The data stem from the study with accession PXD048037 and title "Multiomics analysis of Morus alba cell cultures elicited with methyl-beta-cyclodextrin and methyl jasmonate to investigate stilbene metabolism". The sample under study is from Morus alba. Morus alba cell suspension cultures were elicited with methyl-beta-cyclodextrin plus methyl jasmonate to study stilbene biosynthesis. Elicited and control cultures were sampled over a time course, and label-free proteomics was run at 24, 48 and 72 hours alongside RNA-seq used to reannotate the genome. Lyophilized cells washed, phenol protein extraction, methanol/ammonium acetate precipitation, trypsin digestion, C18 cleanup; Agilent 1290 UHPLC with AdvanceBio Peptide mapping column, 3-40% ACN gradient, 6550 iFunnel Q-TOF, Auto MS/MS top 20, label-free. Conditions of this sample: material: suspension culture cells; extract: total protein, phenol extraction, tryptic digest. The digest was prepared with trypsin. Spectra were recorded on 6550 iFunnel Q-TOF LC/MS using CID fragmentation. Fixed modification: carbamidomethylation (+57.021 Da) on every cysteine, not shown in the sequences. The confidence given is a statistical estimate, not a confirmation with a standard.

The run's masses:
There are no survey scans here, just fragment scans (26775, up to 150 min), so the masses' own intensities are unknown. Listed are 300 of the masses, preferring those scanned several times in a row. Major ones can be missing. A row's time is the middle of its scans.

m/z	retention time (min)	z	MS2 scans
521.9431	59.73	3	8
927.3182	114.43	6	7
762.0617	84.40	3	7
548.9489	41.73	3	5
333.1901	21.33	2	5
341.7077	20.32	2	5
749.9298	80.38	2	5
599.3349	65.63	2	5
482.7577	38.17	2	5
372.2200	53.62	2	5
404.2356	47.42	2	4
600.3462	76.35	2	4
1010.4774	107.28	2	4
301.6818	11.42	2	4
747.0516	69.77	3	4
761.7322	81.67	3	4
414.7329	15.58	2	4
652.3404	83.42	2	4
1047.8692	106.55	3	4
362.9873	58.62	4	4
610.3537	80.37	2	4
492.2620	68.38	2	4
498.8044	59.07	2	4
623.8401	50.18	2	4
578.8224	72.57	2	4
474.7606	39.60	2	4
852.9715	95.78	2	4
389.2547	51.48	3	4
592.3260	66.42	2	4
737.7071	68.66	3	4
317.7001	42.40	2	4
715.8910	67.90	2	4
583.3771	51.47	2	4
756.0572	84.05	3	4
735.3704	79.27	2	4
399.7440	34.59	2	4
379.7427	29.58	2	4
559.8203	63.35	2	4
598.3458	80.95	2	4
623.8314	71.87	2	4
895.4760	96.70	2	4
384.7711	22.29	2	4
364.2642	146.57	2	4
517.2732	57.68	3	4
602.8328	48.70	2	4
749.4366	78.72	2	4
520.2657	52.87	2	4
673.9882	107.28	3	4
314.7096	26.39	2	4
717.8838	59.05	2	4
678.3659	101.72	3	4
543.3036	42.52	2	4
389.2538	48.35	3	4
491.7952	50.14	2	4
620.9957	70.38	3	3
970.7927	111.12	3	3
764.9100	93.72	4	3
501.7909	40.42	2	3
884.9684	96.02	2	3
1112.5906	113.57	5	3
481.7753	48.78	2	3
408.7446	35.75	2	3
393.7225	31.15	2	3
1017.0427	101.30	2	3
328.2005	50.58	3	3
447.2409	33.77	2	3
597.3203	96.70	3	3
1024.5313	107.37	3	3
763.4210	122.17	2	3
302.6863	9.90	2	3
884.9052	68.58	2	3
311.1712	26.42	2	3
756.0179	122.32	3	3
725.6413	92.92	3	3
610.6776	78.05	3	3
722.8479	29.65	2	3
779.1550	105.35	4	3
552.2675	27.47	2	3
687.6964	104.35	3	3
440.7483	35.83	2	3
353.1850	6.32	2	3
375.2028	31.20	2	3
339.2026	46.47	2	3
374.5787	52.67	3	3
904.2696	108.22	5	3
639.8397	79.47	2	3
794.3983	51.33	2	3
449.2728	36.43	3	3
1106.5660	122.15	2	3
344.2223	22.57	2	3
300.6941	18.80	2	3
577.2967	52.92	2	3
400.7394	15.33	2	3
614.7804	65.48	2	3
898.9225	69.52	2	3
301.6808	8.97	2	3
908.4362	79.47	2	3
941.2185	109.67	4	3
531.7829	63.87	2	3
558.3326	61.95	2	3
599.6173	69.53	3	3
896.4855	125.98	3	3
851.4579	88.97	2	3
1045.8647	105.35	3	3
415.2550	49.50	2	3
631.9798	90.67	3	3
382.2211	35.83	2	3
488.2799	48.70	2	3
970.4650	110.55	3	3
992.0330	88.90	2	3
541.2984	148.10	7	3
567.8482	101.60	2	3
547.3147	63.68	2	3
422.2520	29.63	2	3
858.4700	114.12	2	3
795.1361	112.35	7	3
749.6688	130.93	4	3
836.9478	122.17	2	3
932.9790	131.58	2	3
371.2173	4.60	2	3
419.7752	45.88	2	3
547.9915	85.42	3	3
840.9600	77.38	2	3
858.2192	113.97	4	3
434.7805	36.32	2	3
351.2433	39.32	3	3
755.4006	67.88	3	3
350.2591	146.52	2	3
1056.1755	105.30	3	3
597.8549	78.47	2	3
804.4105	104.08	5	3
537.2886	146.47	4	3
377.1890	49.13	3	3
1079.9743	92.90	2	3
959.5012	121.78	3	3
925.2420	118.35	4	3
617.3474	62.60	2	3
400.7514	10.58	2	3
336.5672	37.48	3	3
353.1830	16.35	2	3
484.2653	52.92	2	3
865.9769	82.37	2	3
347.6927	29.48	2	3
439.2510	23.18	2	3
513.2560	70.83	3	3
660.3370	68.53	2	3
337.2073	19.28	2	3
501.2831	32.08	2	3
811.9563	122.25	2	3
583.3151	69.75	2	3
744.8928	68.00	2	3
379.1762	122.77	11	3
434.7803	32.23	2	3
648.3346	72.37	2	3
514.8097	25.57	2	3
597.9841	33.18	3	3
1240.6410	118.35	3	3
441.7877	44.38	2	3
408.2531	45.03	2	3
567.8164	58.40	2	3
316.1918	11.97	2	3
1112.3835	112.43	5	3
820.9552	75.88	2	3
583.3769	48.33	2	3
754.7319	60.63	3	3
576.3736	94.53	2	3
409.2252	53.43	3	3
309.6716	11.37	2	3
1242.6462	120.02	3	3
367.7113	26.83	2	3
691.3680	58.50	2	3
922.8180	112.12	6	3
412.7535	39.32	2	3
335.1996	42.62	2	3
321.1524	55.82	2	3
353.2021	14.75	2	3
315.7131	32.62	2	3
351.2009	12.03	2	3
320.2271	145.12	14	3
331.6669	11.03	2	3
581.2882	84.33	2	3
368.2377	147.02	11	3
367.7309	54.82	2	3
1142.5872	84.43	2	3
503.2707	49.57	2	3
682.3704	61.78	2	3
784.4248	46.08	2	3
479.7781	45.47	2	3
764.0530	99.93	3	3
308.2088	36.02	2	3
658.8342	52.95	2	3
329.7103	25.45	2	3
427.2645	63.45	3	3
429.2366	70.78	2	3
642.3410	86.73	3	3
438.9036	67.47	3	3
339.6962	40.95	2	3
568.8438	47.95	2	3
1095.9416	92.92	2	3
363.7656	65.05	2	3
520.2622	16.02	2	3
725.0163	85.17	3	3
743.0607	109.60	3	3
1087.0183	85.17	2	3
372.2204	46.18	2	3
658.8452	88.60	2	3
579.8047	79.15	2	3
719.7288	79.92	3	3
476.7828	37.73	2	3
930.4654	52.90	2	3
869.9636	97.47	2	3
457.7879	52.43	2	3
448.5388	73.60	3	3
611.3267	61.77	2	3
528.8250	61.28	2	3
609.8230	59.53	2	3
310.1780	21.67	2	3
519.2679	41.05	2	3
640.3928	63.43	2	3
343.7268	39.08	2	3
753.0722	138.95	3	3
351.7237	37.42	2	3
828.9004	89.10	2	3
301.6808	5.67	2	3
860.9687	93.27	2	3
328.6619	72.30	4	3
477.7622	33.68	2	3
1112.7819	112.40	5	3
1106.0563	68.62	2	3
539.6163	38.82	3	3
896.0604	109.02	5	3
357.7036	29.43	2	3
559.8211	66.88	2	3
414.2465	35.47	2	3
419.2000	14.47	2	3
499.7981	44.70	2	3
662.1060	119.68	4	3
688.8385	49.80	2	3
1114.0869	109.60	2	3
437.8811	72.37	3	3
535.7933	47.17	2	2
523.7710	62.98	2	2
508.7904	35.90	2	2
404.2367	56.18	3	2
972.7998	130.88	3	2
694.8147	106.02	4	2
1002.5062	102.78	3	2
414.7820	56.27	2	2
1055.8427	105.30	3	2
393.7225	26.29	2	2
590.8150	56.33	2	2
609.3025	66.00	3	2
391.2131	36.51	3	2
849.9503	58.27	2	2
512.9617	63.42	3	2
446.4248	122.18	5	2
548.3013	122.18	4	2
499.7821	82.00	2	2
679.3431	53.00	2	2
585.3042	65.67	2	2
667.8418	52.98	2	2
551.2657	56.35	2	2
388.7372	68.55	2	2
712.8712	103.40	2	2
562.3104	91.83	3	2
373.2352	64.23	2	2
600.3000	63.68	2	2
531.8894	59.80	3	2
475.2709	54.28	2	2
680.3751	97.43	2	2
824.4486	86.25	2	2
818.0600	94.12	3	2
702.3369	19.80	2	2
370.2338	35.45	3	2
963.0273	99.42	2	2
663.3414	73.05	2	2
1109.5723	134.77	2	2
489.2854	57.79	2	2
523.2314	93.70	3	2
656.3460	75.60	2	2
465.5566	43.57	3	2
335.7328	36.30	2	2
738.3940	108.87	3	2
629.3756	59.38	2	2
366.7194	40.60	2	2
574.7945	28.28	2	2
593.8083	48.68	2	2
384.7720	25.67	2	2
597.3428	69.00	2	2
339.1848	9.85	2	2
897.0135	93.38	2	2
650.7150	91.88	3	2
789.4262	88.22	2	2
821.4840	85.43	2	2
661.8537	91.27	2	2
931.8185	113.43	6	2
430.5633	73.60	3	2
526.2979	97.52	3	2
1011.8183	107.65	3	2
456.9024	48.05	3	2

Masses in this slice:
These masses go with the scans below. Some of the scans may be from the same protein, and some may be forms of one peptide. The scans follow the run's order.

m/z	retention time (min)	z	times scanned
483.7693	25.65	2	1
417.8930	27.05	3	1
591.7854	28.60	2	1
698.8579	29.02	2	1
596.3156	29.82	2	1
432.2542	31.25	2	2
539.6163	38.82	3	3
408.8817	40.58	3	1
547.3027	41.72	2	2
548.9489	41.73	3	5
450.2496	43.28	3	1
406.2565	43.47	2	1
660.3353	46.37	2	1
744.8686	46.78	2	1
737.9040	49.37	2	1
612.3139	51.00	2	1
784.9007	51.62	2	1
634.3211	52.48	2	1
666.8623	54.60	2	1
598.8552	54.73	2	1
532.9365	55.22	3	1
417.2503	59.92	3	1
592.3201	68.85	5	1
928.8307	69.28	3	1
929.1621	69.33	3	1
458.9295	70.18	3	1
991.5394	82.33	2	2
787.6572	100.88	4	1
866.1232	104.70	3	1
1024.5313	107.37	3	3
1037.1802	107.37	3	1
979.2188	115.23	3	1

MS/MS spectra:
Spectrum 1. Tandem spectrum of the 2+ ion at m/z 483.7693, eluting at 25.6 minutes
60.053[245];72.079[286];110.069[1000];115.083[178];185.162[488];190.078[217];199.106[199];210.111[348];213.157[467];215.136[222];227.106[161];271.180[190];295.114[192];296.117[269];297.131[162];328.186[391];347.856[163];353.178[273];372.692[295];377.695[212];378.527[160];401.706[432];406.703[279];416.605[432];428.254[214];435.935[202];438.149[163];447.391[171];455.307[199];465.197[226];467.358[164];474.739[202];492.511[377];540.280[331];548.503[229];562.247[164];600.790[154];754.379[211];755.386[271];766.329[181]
Peptide: LVDVHEVR [0.80]; or anything else [0.20]
Annotation: imm V at 72.079 | imm H at 110.069 | a2 at 185.162 | b2 at 213.157 | b3 at 328.186 | y6^2 at 377.695 | y4 at 540.280 | y6 at 754.379

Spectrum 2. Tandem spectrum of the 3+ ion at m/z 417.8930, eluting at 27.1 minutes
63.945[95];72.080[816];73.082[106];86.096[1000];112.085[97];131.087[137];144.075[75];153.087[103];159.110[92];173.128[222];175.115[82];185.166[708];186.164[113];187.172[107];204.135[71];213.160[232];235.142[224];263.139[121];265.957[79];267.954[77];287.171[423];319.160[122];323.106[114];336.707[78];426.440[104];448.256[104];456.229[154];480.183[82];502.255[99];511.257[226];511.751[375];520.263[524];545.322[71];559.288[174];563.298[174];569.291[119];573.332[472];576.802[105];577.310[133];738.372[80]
Peptide: VIQDNHIIN(deam)GK [0.95]
Annotation: imm V at 72.080 | imm V M+1 at 73.082 | imm L/I at 86.096 | a2 at 185.166 | y2 at 204.135 | b2 at 213.160 | y3 at 319.160 | y8^2 at 456.229 | y9-18^2 at 511.257 | y9-17^2 at 511.751 | y9^2 at 520.263 | y5 at 545.322 | y10^2 at 576.802

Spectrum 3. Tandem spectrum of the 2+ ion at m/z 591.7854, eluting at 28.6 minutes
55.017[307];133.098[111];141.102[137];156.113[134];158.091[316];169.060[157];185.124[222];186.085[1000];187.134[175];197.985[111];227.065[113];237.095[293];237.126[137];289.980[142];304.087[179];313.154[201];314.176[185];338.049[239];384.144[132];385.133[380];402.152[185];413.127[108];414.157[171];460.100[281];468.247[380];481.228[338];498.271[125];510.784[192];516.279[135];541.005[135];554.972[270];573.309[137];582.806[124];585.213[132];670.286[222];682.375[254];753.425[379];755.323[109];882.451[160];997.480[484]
Peptide: ANS(fo)EATLGTYK [0.90]
Annotation: a2 at 158.091 | b2-17 at 169.060 | b2 at 186.085 | b4-17 at 413.127 | y4 at 468.247 | b6-17 at 585.213 | y6 at 682.375 | y7 at 753.425 | b8-17 at 755.323 | y8 at 882.451 | y9 at 997.480

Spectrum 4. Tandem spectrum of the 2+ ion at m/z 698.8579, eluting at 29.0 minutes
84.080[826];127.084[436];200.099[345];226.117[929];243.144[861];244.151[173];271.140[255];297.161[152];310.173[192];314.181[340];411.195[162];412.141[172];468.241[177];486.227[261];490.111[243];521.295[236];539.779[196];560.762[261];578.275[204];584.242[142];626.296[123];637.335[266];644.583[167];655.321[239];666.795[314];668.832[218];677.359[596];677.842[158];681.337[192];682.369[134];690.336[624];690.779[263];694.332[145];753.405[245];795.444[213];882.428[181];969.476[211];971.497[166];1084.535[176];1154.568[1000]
Peptide: AK(carb)ANSEATLGTYK [0.85]; or anything else [0.15]
Annotation: imm K-17 at 84.080 | b2-17 at 226.117 | b2 at 243.144 | y2 at 310.173 | b3 at 314.181 | b4-17 at 411.195 | y4 at 468.241 | y6 at 682.369 | precursor-17^2 at 690.336 | y7 at 753.405 | y9 at 969.476 | y11 at 1154.568

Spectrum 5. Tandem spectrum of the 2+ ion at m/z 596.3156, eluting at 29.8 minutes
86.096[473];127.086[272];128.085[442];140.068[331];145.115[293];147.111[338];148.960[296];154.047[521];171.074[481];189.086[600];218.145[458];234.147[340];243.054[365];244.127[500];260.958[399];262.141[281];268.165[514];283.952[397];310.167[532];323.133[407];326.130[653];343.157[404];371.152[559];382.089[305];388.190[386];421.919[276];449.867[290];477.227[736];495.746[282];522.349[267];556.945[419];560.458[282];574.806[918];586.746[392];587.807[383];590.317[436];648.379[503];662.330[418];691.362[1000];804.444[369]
Peptide: SEK(carb)ITITNDK [0.80]; or (carb)-SEKITITNDK [0.10]
Annotation for the first candidate: imm L/I at 86.096 | y1 at 147.111 | a2 at 189.086 | y2-18 at 244.127 | y2 at 262.141 | b3-17 at 371.152 | b3 at 388.190 | y4 at 477.227 | precursor-17^2 at 587.807 | y5 at 590.317 | y6 at 691.362 | y7 at 804.444

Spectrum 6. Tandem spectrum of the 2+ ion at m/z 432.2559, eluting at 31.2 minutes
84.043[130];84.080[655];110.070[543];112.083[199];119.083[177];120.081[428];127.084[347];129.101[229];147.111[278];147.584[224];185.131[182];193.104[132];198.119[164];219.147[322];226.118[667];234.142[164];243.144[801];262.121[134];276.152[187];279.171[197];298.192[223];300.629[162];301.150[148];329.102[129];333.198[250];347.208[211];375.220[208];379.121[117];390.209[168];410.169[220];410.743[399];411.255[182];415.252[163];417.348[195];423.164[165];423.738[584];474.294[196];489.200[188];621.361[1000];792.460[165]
Peptide: AK(carb)FVVEK [0.90]
Annotation: imm E-18 at 84.043 | imm K-17 at 84.080 | imm F at 120.081 | y1-18 at 129.101 | y1 at 147.111 | b2-17 at 226.118 | b2 at 243.144 | y2 at 276.152 | y3 at 375.220 | b3 at 390.209 | precursor-17^2 at 423.738 | y4 at 474.294 | y5 at 621.361 | y6 at 792.460

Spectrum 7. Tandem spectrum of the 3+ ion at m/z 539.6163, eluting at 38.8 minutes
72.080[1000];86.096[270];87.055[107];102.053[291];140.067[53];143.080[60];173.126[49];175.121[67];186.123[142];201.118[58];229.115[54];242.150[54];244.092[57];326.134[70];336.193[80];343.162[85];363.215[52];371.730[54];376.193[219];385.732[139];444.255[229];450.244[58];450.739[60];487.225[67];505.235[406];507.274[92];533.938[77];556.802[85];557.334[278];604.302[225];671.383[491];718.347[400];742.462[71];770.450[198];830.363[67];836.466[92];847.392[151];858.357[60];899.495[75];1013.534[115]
Peptide: RLSSINVENVESNR [0.99]
Annotation: imm V at 72.080 | imm L/I at 86.096 | imm N at 87.055 | y1 at 175.121 | int. EN at 244.092 | b6^2 at 336.193 | int. NVE at 343.162 | y3 at 376.193 | b7^2 at 385.732 | b4 at 444.255 | b8^2 at 450.244 | y4-18 at 487.225 | y4 at 505.235 | b9^2 at 507.274 | precursor-17^3 at 533.938 | b10^2 at 556.802 | b5 at 557.334 | y5 at 604.302 | b6 at 671.383 | y6 at 718.347 | b7 at 770.450 | y7-17 at 830.363 | y7 at 847.392 | b8 at 899.495 | b9 at 1013.534

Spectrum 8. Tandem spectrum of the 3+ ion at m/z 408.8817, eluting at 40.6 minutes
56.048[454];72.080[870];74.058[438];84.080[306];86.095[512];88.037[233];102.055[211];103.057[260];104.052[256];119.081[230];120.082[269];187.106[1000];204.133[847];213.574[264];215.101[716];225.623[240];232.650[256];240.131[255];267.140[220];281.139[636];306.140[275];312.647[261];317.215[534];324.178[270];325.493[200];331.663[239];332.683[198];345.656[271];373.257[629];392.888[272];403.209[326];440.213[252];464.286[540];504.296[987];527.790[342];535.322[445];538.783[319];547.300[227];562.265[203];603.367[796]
Peptide: MKETAEAFLGK [0.99]
Annotation: imm T at 74.058 | imm K-17 at 84.080 | imm L/I at 86.095 | imm E at 102.055 | imm M at 104.052 | imm F at 120.082 | y2-17 at 187.106 | y2 at 204.133 | y4^2 at 232.650 | b5^2 at 281.139 | y3 at 317.215 | y6-17^2 at 324.178 | y6^2 at 332.683 | b6^2 at 345.656 | precursor-17^3 at 403.209 | y4 at 464.286 | y5 at 535.322 | y10-17^2 at 538.783 | y10^2 at 547.300

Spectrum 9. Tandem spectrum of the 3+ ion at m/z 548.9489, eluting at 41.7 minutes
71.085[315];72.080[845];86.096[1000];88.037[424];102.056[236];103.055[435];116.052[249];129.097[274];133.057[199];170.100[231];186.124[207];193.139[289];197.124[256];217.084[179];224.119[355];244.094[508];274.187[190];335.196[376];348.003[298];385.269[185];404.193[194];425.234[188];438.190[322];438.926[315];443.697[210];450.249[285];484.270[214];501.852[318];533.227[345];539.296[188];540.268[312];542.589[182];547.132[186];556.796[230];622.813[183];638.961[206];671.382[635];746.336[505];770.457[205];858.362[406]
Peptide: RLSSINVENVES(fo)NR [0.40]; or anything else [0.60]
Annotation: imm V at 72.080 | imm L/I at 86.096 | imm E at 102.056 | y3 at 404.193 | y7^2 at 438.190 | b8^2 at 450.249 | y4 at 533.227 | b10^2 at 556.796 | b6 at 671.382 | y6 at 746.336 | b7 at 770.457 | y7-17 at 858.362

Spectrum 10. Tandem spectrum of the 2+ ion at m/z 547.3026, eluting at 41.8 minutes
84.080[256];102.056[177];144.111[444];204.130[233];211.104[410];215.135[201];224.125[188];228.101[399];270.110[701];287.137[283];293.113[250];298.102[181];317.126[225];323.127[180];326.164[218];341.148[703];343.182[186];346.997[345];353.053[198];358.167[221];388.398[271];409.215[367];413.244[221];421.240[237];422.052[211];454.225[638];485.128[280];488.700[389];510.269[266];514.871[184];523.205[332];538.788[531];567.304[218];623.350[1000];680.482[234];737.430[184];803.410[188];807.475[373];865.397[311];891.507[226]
Peptide: K(carb)DAIITAYR [0.85]; or anything else [0.15]
Annotation: a1 at 144.111 | b2-17 at 270.110 | b2 at 287.137 | b3-17 at 341.148 | b3 at 358.167 | y3 at 409.215 | b4-17 at 454.225 | y4 at 510.269 | precursor-17^2 at 538.788 | b5-17 at 567.304 | y5 at 623.350 | y7 at 807.475

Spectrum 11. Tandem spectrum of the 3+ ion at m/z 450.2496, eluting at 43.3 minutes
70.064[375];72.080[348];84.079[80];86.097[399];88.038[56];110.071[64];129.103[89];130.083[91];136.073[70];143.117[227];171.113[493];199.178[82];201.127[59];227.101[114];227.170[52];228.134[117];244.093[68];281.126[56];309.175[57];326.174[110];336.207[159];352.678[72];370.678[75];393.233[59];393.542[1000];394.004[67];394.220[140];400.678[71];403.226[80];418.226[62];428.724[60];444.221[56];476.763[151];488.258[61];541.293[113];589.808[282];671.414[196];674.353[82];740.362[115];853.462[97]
Peptide: VAPEVIAEHT(fo)VR [0.85]; or anything else [0.15]
Annotation: imm P at 70.064 | imm V at 72.080 | imm L/I at 86.097 | imm H at 110.071 | a2 at 143.117 | b2 at 171.113 | int. PE at 227.101 | y10^3 at 393.542 | y3 at 403.226 | y7-18^2 at 418.226 | y8^2 at 476.763 | y9^2 at 541.293 | y10^2 at 589.808 | y6 at 740.362 | y7 at 853.462

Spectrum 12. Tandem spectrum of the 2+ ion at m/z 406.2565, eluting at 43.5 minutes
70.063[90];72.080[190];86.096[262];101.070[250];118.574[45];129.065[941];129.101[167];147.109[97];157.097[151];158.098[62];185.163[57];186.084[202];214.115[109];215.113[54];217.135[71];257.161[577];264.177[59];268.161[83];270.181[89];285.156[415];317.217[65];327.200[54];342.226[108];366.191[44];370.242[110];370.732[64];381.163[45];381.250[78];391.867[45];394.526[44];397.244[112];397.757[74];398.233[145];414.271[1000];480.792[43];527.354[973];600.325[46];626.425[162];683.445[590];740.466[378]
Peptide: AGGVLPGIK [0.99]
Annotation: imm P at 70.063 | imm V at 72.080 | imm L/I at 86.096 | a2 at 101.070 | b2 at 129.065 | y1-18 at 129.101 | int. GV at 157.097 | b3 at 186.084 | a4 at 257.161 | y5^2 at 264.177 | int. GVL at 270.181 | b4 at 285.156 | y3 at 317.217 | int. GGVL at 327.200 | y7^2 at 342.226 | a5 at 370.242 | y8^2 at 370.732 | int. LPGI at 381.250 | precursor-18^2 at 397.244 | b5 at 398.233 | y4 at 414.271 | y5 at 527.354 | y6 at 626.425 | y7 at 683.445 | y8 at 740.466

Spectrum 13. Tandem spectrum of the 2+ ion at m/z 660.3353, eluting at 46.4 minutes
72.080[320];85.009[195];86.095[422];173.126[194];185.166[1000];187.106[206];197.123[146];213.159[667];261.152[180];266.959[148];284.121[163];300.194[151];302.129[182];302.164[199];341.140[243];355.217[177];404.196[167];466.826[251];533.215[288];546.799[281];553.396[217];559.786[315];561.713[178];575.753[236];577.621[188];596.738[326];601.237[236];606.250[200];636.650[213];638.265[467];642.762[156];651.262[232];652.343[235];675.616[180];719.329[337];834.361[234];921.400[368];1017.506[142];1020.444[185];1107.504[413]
Peptide: VISVSDISDCPK [0.90]
Annotation: imm V at 72.080 | imm L/I at 86.095 | a2 at 185.166 | int. SV at 187.106 | b2 at 213.159 | b3 at 300.194 | y3 at 404.196 | y5 at 606.250 | y6 at 719.329 | y7 at 834.361 | y8 at 921.400 | y10 at 1107.504

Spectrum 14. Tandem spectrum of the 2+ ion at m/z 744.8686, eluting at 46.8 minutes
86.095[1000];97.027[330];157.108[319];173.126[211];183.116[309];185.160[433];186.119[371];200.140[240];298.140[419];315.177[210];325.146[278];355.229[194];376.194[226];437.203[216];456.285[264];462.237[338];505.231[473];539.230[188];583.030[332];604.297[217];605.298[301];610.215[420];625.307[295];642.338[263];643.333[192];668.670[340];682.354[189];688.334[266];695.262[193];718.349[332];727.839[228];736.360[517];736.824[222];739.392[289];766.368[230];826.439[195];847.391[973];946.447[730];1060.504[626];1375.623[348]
Relative to scan 7, this peptide measures about 128.10 Da lighter. The peaks in common include that scan's y3, y4, y5, y6 and y7. Shifted by that mass: that scan's b7 to 642.338 (b6 here).
Peptide: LSS(fo)INVENVESNR [0.55]; or LS(fo)SINVENVESNR [0.25]; or (fo)-LSSINVENVESNR [0.10]
Annotation for the first candidate: imm L/I at 86.095 | y1-18 at 157.108 | a2 at 173.126 | b2-18 at 183.116 | b3-18 at 298.140 | y3 at 376.194 | y4 at 505.231 | y5 at 604.297 | b6-17 at 625.307 | b6 at 642.338 | y12^2 at 688.334 | y6 at 718.349 | precursor-17^2 at 736.360 | y7 at 847.391 | y8 at 946.447 | y9 at 1060.504 | y12 at 1375.623

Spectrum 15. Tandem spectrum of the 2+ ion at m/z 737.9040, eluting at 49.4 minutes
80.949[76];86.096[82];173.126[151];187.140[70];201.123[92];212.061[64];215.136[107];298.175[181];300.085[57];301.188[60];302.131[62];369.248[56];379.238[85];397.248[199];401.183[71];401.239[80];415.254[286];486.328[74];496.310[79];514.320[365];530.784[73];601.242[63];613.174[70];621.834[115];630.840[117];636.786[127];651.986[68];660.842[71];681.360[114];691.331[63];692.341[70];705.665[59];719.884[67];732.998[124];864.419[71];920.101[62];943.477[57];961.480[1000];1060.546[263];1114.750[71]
Peptide: ITTVVPATDESITK [0.90]
Annotation: imm L/I at 86.096 | int. TV at 201.123 | b2 at 215.136 | b3-18 at 298.175 | b4-18 at 397.248 | int. TTVV at 401.239 | b4 at 415.254 | a5 at 486.328 | b5-18 at 496.310 | b5 at 514.320 | y10^2 at 530.784 | int. PATDES at 601.242 | y12-18^2 at 621.834 | y12^2 at 630.840 | y13^2 at 681.360 | y6 at 692.341 | y8 at 864.419 | y9-18 at 943.477 | y9 at 961.480 | y10 at 1060.546

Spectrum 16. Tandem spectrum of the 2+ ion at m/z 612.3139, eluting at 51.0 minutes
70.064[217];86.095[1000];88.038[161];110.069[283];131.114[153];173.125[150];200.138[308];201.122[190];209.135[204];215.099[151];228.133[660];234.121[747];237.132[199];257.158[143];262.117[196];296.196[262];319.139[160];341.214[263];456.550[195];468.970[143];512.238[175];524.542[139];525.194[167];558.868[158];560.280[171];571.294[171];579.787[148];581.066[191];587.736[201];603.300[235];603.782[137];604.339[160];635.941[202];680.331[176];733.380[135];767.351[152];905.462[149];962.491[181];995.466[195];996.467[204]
Peptide: NFGATEFVNPK [0.90]
Annotation: imm P at 70.064 | a2 at 234.121 | b2 at 262.117 | b3 at 319.139 | precursor-18^2 at 603.300 | precursor-17^2 at 603.782 | y5 at 604.339 | y6 at 733.380 | y8 at 905.462 | y9 at 962.491

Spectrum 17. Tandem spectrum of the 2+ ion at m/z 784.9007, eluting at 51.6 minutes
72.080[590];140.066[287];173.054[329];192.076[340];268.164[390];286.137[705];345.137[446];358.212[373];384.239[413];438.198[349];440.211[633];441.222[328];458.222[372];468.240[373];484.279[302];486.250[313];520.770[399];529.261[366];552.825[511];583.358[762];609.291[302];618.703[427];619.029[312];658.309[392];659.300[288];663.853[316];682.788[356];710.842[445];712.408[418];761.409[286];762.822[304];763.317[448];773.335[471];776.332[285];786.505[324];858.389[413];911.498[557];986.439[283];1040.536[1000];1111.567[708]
Peptide: GDATLAEGAAESLHVK [0.90]
Annotation: imm V at 72.080 | b2 at 173.054 | b4 at 345.137 | b5-18 at 440.211 | b5 at 458.222 | y10^2 at 520.770 | b6 at 529.261 | y5 at 583.358 | b7 at 658.309 | y6 at 712.408 | y9 at 911.498 | b11 at 986.439 | y10 at 1040.536 | y11 at 1111.567

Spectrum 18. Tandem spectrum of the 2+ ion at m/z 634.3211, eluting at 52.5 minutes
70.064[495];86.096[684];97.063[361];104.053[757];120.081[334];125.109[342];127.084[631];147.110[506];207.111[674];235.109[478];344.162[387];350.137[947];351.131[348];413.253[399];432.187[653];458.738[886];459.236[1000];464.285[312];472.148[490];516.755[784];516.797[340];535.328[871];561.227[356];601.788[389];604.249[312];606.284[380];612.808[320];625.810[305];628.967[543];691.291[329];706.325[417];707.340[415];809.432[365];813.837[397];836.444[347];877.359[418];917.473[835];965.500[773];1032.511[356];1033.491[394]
Peptide: MK(carb)ETAEAFLGK [0.50]; or (carb)-MKETAEAFLGK [0.35]
Annotation for the first candidate: imm L/I at 86.096 | imm M at 104.053 | imm F at 120.081 | y1 at 147.110 | b3 at 432.187 | y4 at 464.285 | y5 at 535.328 | precursor-17^2 at 625.810 | y8 at 836.444 | y9 at 965.500

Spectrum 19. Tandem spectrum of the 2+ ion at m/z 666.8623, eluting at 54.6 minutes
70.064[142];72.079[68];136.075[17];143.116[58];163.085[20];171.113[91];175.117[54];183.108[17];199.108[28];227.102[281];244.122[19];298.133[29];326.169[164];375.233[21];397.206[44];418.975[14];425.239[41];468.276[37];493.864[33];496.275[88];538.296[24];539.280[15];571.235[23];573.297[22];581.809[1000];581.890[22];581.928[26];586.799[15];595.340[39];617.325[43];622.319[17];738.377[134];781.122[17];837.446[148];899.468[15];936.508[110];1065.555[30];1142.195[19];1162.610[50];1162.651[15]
Peptide: VAPEVVAEYTVR [0.99]
Annotation: imm P at 70.064 | imm V at 72.079 | imm Y at 136.075 | a2 at 143.116 | b2 at 171.113 | y1 at 175.117 | int. PE-28 at 199.108 | int. PE at 227.102 | int. PEV at 326.169 | y3 at 375.233 | b4 at 397.206 | int. PEVV at 425.239 | a5 at 468.276 | b5 at 496.275 | y4 at 538.296 | y10-17^2 at 573.297 | y10^2 at 581.809 | b6 at 595.340 | y11^2 at 617.325 | y6 at 738.377 | y7 at 837.446 | y8 at 936.508 | y9 at 1065.555 | y10 at 1162.610

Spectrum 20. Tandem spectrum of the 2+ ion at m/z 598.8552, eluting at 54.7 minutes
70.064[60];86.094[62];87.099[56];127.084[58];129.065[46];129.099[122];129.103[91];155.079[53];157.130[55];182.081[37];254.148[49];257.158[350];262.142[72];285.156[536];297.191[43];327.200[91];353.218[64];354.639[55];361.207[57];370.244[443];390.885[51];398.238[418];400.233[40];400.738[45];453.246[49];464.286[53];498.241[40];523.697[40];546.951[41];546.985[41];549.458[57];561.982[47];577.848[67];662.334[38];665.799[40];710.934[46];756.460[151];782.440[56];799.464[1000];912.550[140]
Peptide: AGGVLPGIK(carb)VDK [0.40]; or anything else [0.60]
Annotation: imm P at 70.064 | imm L/I at 86.094 | b2 at 129.065 | y1-18 at 129.103 | a4 at 257.158 | y2 at 262.142 | b4 at 285.156 | int. GGVL at 327.200 | y3 at 361.207 | a5 at 370.244 | b5 at 398.238 | y7^2 at 400.233 | y7-17 at 782.440 | y7 at 799.464 | y8 at 912.550

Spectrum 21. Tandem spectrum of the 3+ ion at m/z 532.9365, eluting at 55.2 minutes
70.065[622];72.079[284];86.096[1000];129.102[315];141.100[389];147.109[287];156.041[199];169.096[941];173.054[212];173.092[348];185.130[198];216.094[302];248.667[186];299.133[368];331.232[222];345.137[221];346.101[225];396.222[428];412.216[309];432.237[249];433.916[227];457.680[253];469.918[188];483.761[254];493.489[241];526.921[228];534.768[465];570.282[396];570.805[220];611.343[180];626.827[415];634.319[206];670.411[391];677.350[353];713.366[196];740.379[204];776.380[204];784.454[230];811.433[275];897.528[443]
Against scan 17, the neutral mass is about 28.00 Da heavier. Recurring here: scan 17's b2 and b4. Moved by the same mass, divided by the ion's charge: that scan's y10^2 to 534.768.
Peptide: GDATLAEGAAES(fo)LHVK [0.85]; or anything else [0.15]
Annotation: imm V at 72.079 | imm L/I at 86.096 | y1-18 at 129.102 | y1 at 147.109 | b2 at 173.054 | a3 at 216.094 | y4^2 at 248.667 | b4 at 345.137 | precursor-18^3 at 526.921 | y10^2 at 534.768 | y11^2 at 570.282 | y5 at 611.343 | y12^2 at 626.827 | y13^2 at 677.350 | y6 at 740.379 | y7 at 811.433

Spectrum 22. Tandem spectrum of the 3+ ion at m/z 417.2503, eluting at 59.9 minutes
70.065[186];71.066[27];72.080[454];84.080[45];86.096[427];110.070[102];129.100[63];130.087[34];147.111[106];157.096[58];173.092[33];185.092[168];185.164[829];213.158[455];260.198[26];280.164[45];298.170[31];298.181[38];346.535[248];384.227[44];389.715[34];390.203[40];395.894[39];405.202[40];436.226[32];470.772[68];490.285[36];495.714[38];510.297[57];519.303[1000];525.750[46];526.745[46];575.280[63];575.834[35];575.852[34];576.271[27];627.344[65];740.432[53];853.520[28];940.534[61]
Peptide: VLPSIIHETLK [0.90]
Annotation: imm P at 70.065 | imm V at 72.080 | imm K-17 at 84.080 | imm L/I at 86.096 | imm H at 110.070 | y1-17 at 130.087 | y1 at 147.111 | int. PS-28 at 157.096 | int. PS at 185.092 | a2 at 185.164 | b2 at 213.158 | y2 at 260.198 | y9^3 at 346.535 | y8^2 at 470.772 | y4 at 490.285 | y9-18^2 at 510.297 | y9^2 at 519.303 | y10^2 at 575.852 | y5 at 627.344 | y6 at 740.432 | y7 at 853.520 | y8 at 940.534

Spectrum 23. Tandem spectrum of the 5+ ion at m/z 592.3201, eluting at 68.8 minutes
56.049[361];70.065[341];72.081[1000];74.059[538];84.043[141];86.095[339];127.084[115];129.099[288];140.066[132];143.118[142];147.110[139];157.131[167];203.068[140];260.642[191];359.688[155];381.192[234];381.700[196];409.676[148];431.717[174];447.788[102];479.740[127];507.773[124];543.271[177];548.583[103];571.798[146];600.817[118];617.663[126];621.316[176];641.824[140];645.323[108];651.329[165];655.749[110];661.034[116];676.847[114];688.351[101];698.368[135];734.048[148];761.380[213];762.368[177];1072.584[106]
Peptide: unassigned

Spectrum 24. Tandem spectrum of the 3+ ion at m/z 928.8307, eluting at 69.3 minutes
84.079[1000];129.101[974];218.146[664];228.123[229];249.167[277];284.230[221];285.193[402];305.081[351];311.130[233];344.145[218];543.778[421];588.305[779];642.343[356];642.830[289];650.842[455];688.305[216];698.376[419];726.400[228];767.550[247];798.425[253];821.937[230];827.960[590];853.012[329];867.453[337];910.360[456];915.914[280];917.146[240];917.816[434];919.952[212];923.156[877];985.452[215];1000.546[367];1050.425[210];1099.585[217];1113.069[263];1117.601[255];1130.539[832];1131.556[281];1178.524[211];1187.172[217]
Peptide: ALNDHHVLLEGTLLKPNMVTPGSEAK [0.90]
Annotation: imm K-17 at 84.079 | y1-18 at 129.101 | y2 at 218.146 | y6 at 588.305 | b12^2 at 650.842 | b6 at 688.305 | b13-18^2 at 698.376 | y16^2 at 821.937 | b15^2 at 827.960 | precursor-17^3 at 923.156 | y21^2 at 1117.601 | y11 at 1130.539

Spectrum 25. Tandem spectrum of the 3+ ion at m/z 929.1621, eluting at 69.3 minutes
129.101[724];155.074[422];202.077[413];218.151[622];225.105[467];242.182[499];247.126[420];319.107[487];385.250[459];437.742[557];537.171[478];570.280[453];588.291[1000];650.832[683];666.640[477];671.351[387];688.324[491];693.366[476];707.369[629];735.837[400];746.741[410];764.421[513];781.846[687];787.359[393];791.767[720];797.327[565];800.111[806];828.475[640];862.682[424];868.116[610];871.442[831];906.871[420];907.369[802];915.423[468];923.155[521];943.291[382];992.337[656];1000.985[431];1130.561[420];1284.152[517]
Peptide: ALNDHHVLLEGTLLKPNMVTPGSEAK via the M+1 peak [0.40]; or anything else [0.60]
Annotation: y1-18 at 129.101 | y2 at 218.151 | y6-18 at 570.280 | y6 at 588.291 | b12^2 at 650.832 | b6 at 688.324 | b13^2 at 707.369 | precursor-17^3 at 923.155 | y11 at 1130.561 | b24^2 at 1284.152

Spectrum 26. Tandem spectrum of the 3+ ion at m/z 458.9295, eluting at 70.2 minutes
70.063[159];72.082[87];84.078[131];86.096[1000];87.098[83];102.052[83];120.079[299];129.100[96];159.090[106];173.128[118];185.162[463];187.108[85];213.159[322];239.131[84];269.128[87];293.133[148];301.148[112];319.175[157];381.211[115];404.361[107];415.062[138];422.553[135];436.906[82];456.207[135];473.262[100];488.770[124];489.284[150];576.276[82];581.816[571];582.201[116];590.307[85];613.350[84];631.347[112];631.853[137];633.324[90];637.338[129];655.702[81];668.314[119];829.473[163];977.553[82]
Peptide: LVWFLDKPAASK [0.90]
Annotation: imm P at 70.063 | imm V at 72.082 | imm L/I at 86.096 | imm L/I M+1 at 87.098 | imm F at 120.079 | y1-18 at 129.100 | imm W at 159.090 | a2 at 185.162 | b2 at 213.159 | y9^2 at 488.770 | y10^2 at 581.816 | y11^2 at 631.347 | y11^2 M+1 at 631.853 | y8 at 829.473

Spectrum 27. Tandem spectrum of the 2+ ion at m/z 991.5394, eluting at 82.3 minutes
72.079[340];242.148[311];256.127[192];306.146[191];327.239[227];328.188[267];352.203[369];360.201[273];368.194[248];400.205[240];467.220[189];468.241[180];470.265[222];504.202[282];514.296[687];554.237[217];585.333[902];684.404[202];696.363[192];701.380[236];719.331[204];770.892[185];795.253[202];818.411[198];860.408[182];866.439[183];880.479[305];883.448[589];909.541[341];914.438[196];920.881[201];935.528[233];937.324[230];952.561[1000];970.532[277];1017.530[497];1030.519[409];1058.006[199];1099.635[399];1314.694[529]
Peptide: no reliable match

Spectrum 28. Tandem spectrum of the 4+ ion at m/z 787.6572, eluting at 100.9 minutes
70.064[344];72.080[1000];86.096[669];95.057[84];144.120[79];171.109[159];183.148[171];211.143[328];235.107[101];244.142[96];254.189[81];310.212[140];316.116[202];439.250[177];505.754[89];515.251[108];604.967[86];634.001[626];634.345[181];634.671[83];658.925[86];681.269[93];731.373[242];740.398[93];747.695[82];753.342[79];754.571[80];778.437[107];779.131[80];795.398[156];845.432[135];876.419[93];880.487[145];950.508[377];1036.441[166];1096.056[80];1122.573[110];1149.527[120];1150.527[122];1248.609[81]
Peptide: YAVICQEN(deam)GLVPIVEPEILVDGPHDIEK [0.70]; or YAVICQ(deam)ENGLVPIVEPEILVDGPHDIEK [0.15]; or YAVICQENGLVPIVEPEILVDGPHDIEK via the M+1 peak [0.05]
Annotation for the first candidate: imm P at 70.064 | imm V at 72.080 | imm L/I at 86.096 | int. PI-28 at 183.148 | int. PI at 211.143 | b2 at 235.107 | int. LVP at 310.212 | y17^3 at 634.001 | y13^2 at 731.373 | y7 at 795.398 | y15^2 at 845.432 | y17^2 at 950.508 | b9 at 1036.441 | y10 at 1122.573 | b10 at 1149.527 | b10 M+1 at 1150.527 | b11 at 1248.609

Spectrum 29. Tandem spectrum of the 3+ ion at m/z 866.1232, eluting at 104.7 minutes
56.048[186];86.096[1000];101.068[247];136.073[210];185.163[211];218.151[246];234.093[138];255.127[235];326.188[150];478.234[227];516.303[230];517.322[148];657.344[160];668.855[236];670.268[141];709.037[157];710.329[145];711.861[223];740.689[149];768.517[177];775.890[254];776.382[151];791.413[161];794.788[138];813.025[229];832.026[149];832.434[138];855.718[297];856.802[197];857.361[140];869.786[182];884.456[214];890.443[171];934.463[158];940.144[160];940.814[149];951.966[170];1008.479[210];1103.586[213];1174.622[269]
Peptide: unassigned

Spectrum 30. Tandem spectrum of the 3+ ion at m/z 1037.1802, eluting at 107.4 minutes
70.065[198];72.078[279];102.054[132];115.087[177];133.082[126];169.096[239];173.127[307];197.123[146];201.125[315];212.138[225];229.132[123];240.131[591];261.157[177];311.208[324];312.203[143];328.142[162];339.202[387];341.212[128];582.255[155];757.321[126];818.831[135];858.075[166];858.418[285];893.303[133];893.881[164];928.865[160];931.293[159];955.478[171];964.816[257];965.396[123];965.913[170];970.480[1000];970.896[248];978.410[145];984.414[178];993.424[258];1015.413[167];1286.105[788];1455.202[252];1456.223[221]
Peptide: unknown

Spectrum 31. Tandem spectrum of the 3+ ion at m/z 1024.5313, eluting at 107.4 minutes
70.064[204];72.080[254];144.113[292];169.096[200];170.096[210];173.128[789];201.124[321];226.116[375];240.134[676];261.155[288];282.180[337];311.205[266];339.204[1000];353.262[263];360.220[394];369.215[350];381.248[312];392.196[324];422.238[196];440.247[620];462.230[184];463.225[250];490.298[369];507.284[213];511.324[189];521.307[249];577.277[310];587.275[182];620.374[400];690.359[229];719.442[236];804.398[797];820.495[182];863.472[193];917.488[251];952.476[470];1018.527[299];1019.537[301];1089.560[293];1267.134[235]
Peptide: TVPAAVPAIVFLSGGQSEEEATLNLNAMNK [0.90]
Annotation: imm P at 70.064 | imm V at 72.080 | int. PA at 169.096 | a2 at 173.128 | b2 at 201.124 | int. PAA at 240.134 | y2 at 261.155 | int. PAI at 282.180 | int. VPAA at 339.204 | b4 at 369.215 | int. VPAI at 381.248 | y3 at 392.196 | b5-18 at 422.238 | b5 at 440.247 | y4 at 463.225 | b6-18 at 521.307 | y5 at 577.277 | y6 at 690.359 | y7 at 804.398 | b9 at 820.495 | y8 at 917.488 | y9 at 1018.527 | y9 M+1 at 1019.537 | y10 at 1089.560 | y24^2 at 1267.134

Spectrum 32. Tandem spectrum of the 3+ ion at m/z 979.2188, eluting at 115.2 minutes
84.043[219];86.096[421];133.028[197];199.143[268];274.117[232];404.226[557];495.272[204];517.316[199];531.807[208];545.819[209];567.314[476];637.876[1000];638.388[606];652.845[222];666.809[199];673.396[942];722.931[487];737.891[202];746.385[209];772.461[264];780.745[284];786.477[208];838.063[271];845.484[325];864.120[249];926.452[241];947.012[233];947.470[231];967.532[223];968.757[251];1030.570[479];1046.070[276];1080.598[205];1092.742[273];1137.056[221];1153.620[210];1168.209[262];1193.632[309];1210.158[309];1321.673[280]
Peptide: unknown

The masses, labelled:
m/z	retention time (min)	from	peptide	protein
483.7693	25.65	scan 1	LVDVHEVR (uncertain)	Acetolactate synthase small subunit (W9RQN9), if the peptide is right
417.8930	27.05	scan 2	VIQDNHIIN(deam)GK	Nuclear polyadenylated RNA-binding protein 4 (W9SBD2)
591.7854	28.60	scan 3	ANS(fo)EATLGTYK	Fructose-bisphosphate aldolase (W9R450)
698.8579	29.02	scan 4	AK(carb)ANSEATLGTYK	Fructose-bisphosphate aldolase (W9R450)
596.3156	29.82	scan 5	SEK(carb)ITITNDK (site uncertain)	Luminal-binding protein 5 (W9RWI9)
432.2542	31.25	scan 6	AK(carb)FVVEK	Prohibitin (W9R5K3)
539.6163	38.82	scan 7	RLSSINVENVESNR	Fructose-bisphosphate aldolase (W9R450)
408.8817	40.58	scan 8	MKETAEAFLGK	Luminal-binding protein 5 (W9RWI9)
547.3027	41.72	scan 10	K(carb)DAIITAYR	Pyruvate dehydrogenase E1 component subunit alpha (W9RNK6)
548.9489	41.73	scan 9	RLSSINVENVES(fo)NR (only a guess)	Fructose-bisphosphate aldolase (W9R450), if the peptide is right
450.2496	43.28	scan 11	VAPEVIAEHT(fo)VR	Fructose-bisphosphate aldolase (W9R450)
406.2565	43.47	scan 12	AGGVLPGIK	Fructose-bisphosphate aldolase (W9R450)
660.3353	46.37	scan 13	VISVSDISDCPK	Probable 6-phosphogluconolactonase (W9QW99)
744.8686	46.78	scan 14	LSS(fo)INVENVESNR (site uncertain)	Fructose-bisphosphate aldolase (W9R450)
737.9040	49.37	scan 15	ITTVVPATDESITK	Acetolactate synthase small subunit (W9RQN9)
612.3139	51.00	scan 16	NFGATEFVNPK	S-(hydroxymethyl)glutathione dehydrogenase (W9QX22)
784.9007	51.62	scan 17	GDATLAEGAAESLHVK	Fructose-bisphosphate aldolase (W9R450)
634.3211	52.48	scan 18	MK(carb)ETAEAFLGK (site uncertain)	Luminal-binding protein 5 (W9RWI9)
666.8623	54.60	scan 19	VAPEVVAEYTVR	a variant or close relative of Fructose-bisphosphate aldolase (W9R450)
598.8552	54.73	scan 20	AGGVLPGIK(carb)VDK (only a guess)	Fructose-bisphosphate aldolase (W9R450), if the peptide is right
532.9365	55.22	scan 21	GDATLAEGAAES(fo)LHVK	Fructose-bisphosphate aldolase (W9R450)
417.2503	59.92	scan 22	VLPSIIHETLK	Prohibitin (W9R5K3)
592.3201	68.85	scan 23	unlabelled	-
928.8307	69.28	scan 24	ALNDHHVLLEGTLLKPNMVTPGSEAK	Fructose-bisphosphate aldolase (W9R450)
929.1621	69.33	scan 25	ALNDHHVLLEGTLLKPNMVTPGSEAK via the M+1 peak (only a guess)	Fructose-bisphosphate aldolase (W9R450), if the peptide is right
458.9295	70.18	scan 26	LVWFLDKPAASK	Probable 6-phosphogluconolactonase (W9QW99)
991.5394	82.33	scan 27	unlabelled	-
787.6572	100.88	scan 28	YAVICQEN(deam)GLVPIVEPEILVDGPHDIEK (modification uncertain)	Fructose-bisphosphate aldolase (W9R450)
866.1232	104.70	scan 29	unlabelled	-
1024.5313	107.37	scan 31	TVPAAVPAIVFLSGGQSEEEATLNLNAMNK	Fructose-bisphosphate aldolase (W9R450)
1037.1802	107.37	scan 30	unlabelled	-
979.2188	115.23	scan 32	unlabelled	-

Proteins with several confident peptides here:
- Scans 3, 4, 7, 11, 12, 14, 17, 19, 21, 24, 28 and 31: 11 peptides of Fructose-bisphosphate aldolase (L484_013807, W9R450, Morus notabilis) or of its close relatives. Scans 9, 20 and 25 may belong here too.
- Scans 5, 8 and 18: 2 peptides of Luminal-binding protein 5 (L484_007819, W9RWI9, Morus notabilis). These scans cover residues 160-170 and 530-539 of its 667 residues.
- Scans 6 and 22: 2 peptides of Prohibitin (L484_010535, W9R5K3, Morus notabilis). These scans cover residues 128-138 and 206-212 of its 288 residues.
- Scans 13 and 26: 2 peptides of Probable 6-phosphogluconolactonase (L484_026445, W9QW99, Morus notabilis). These scans cover residues 138-149 and 246-257 of its 265 residues.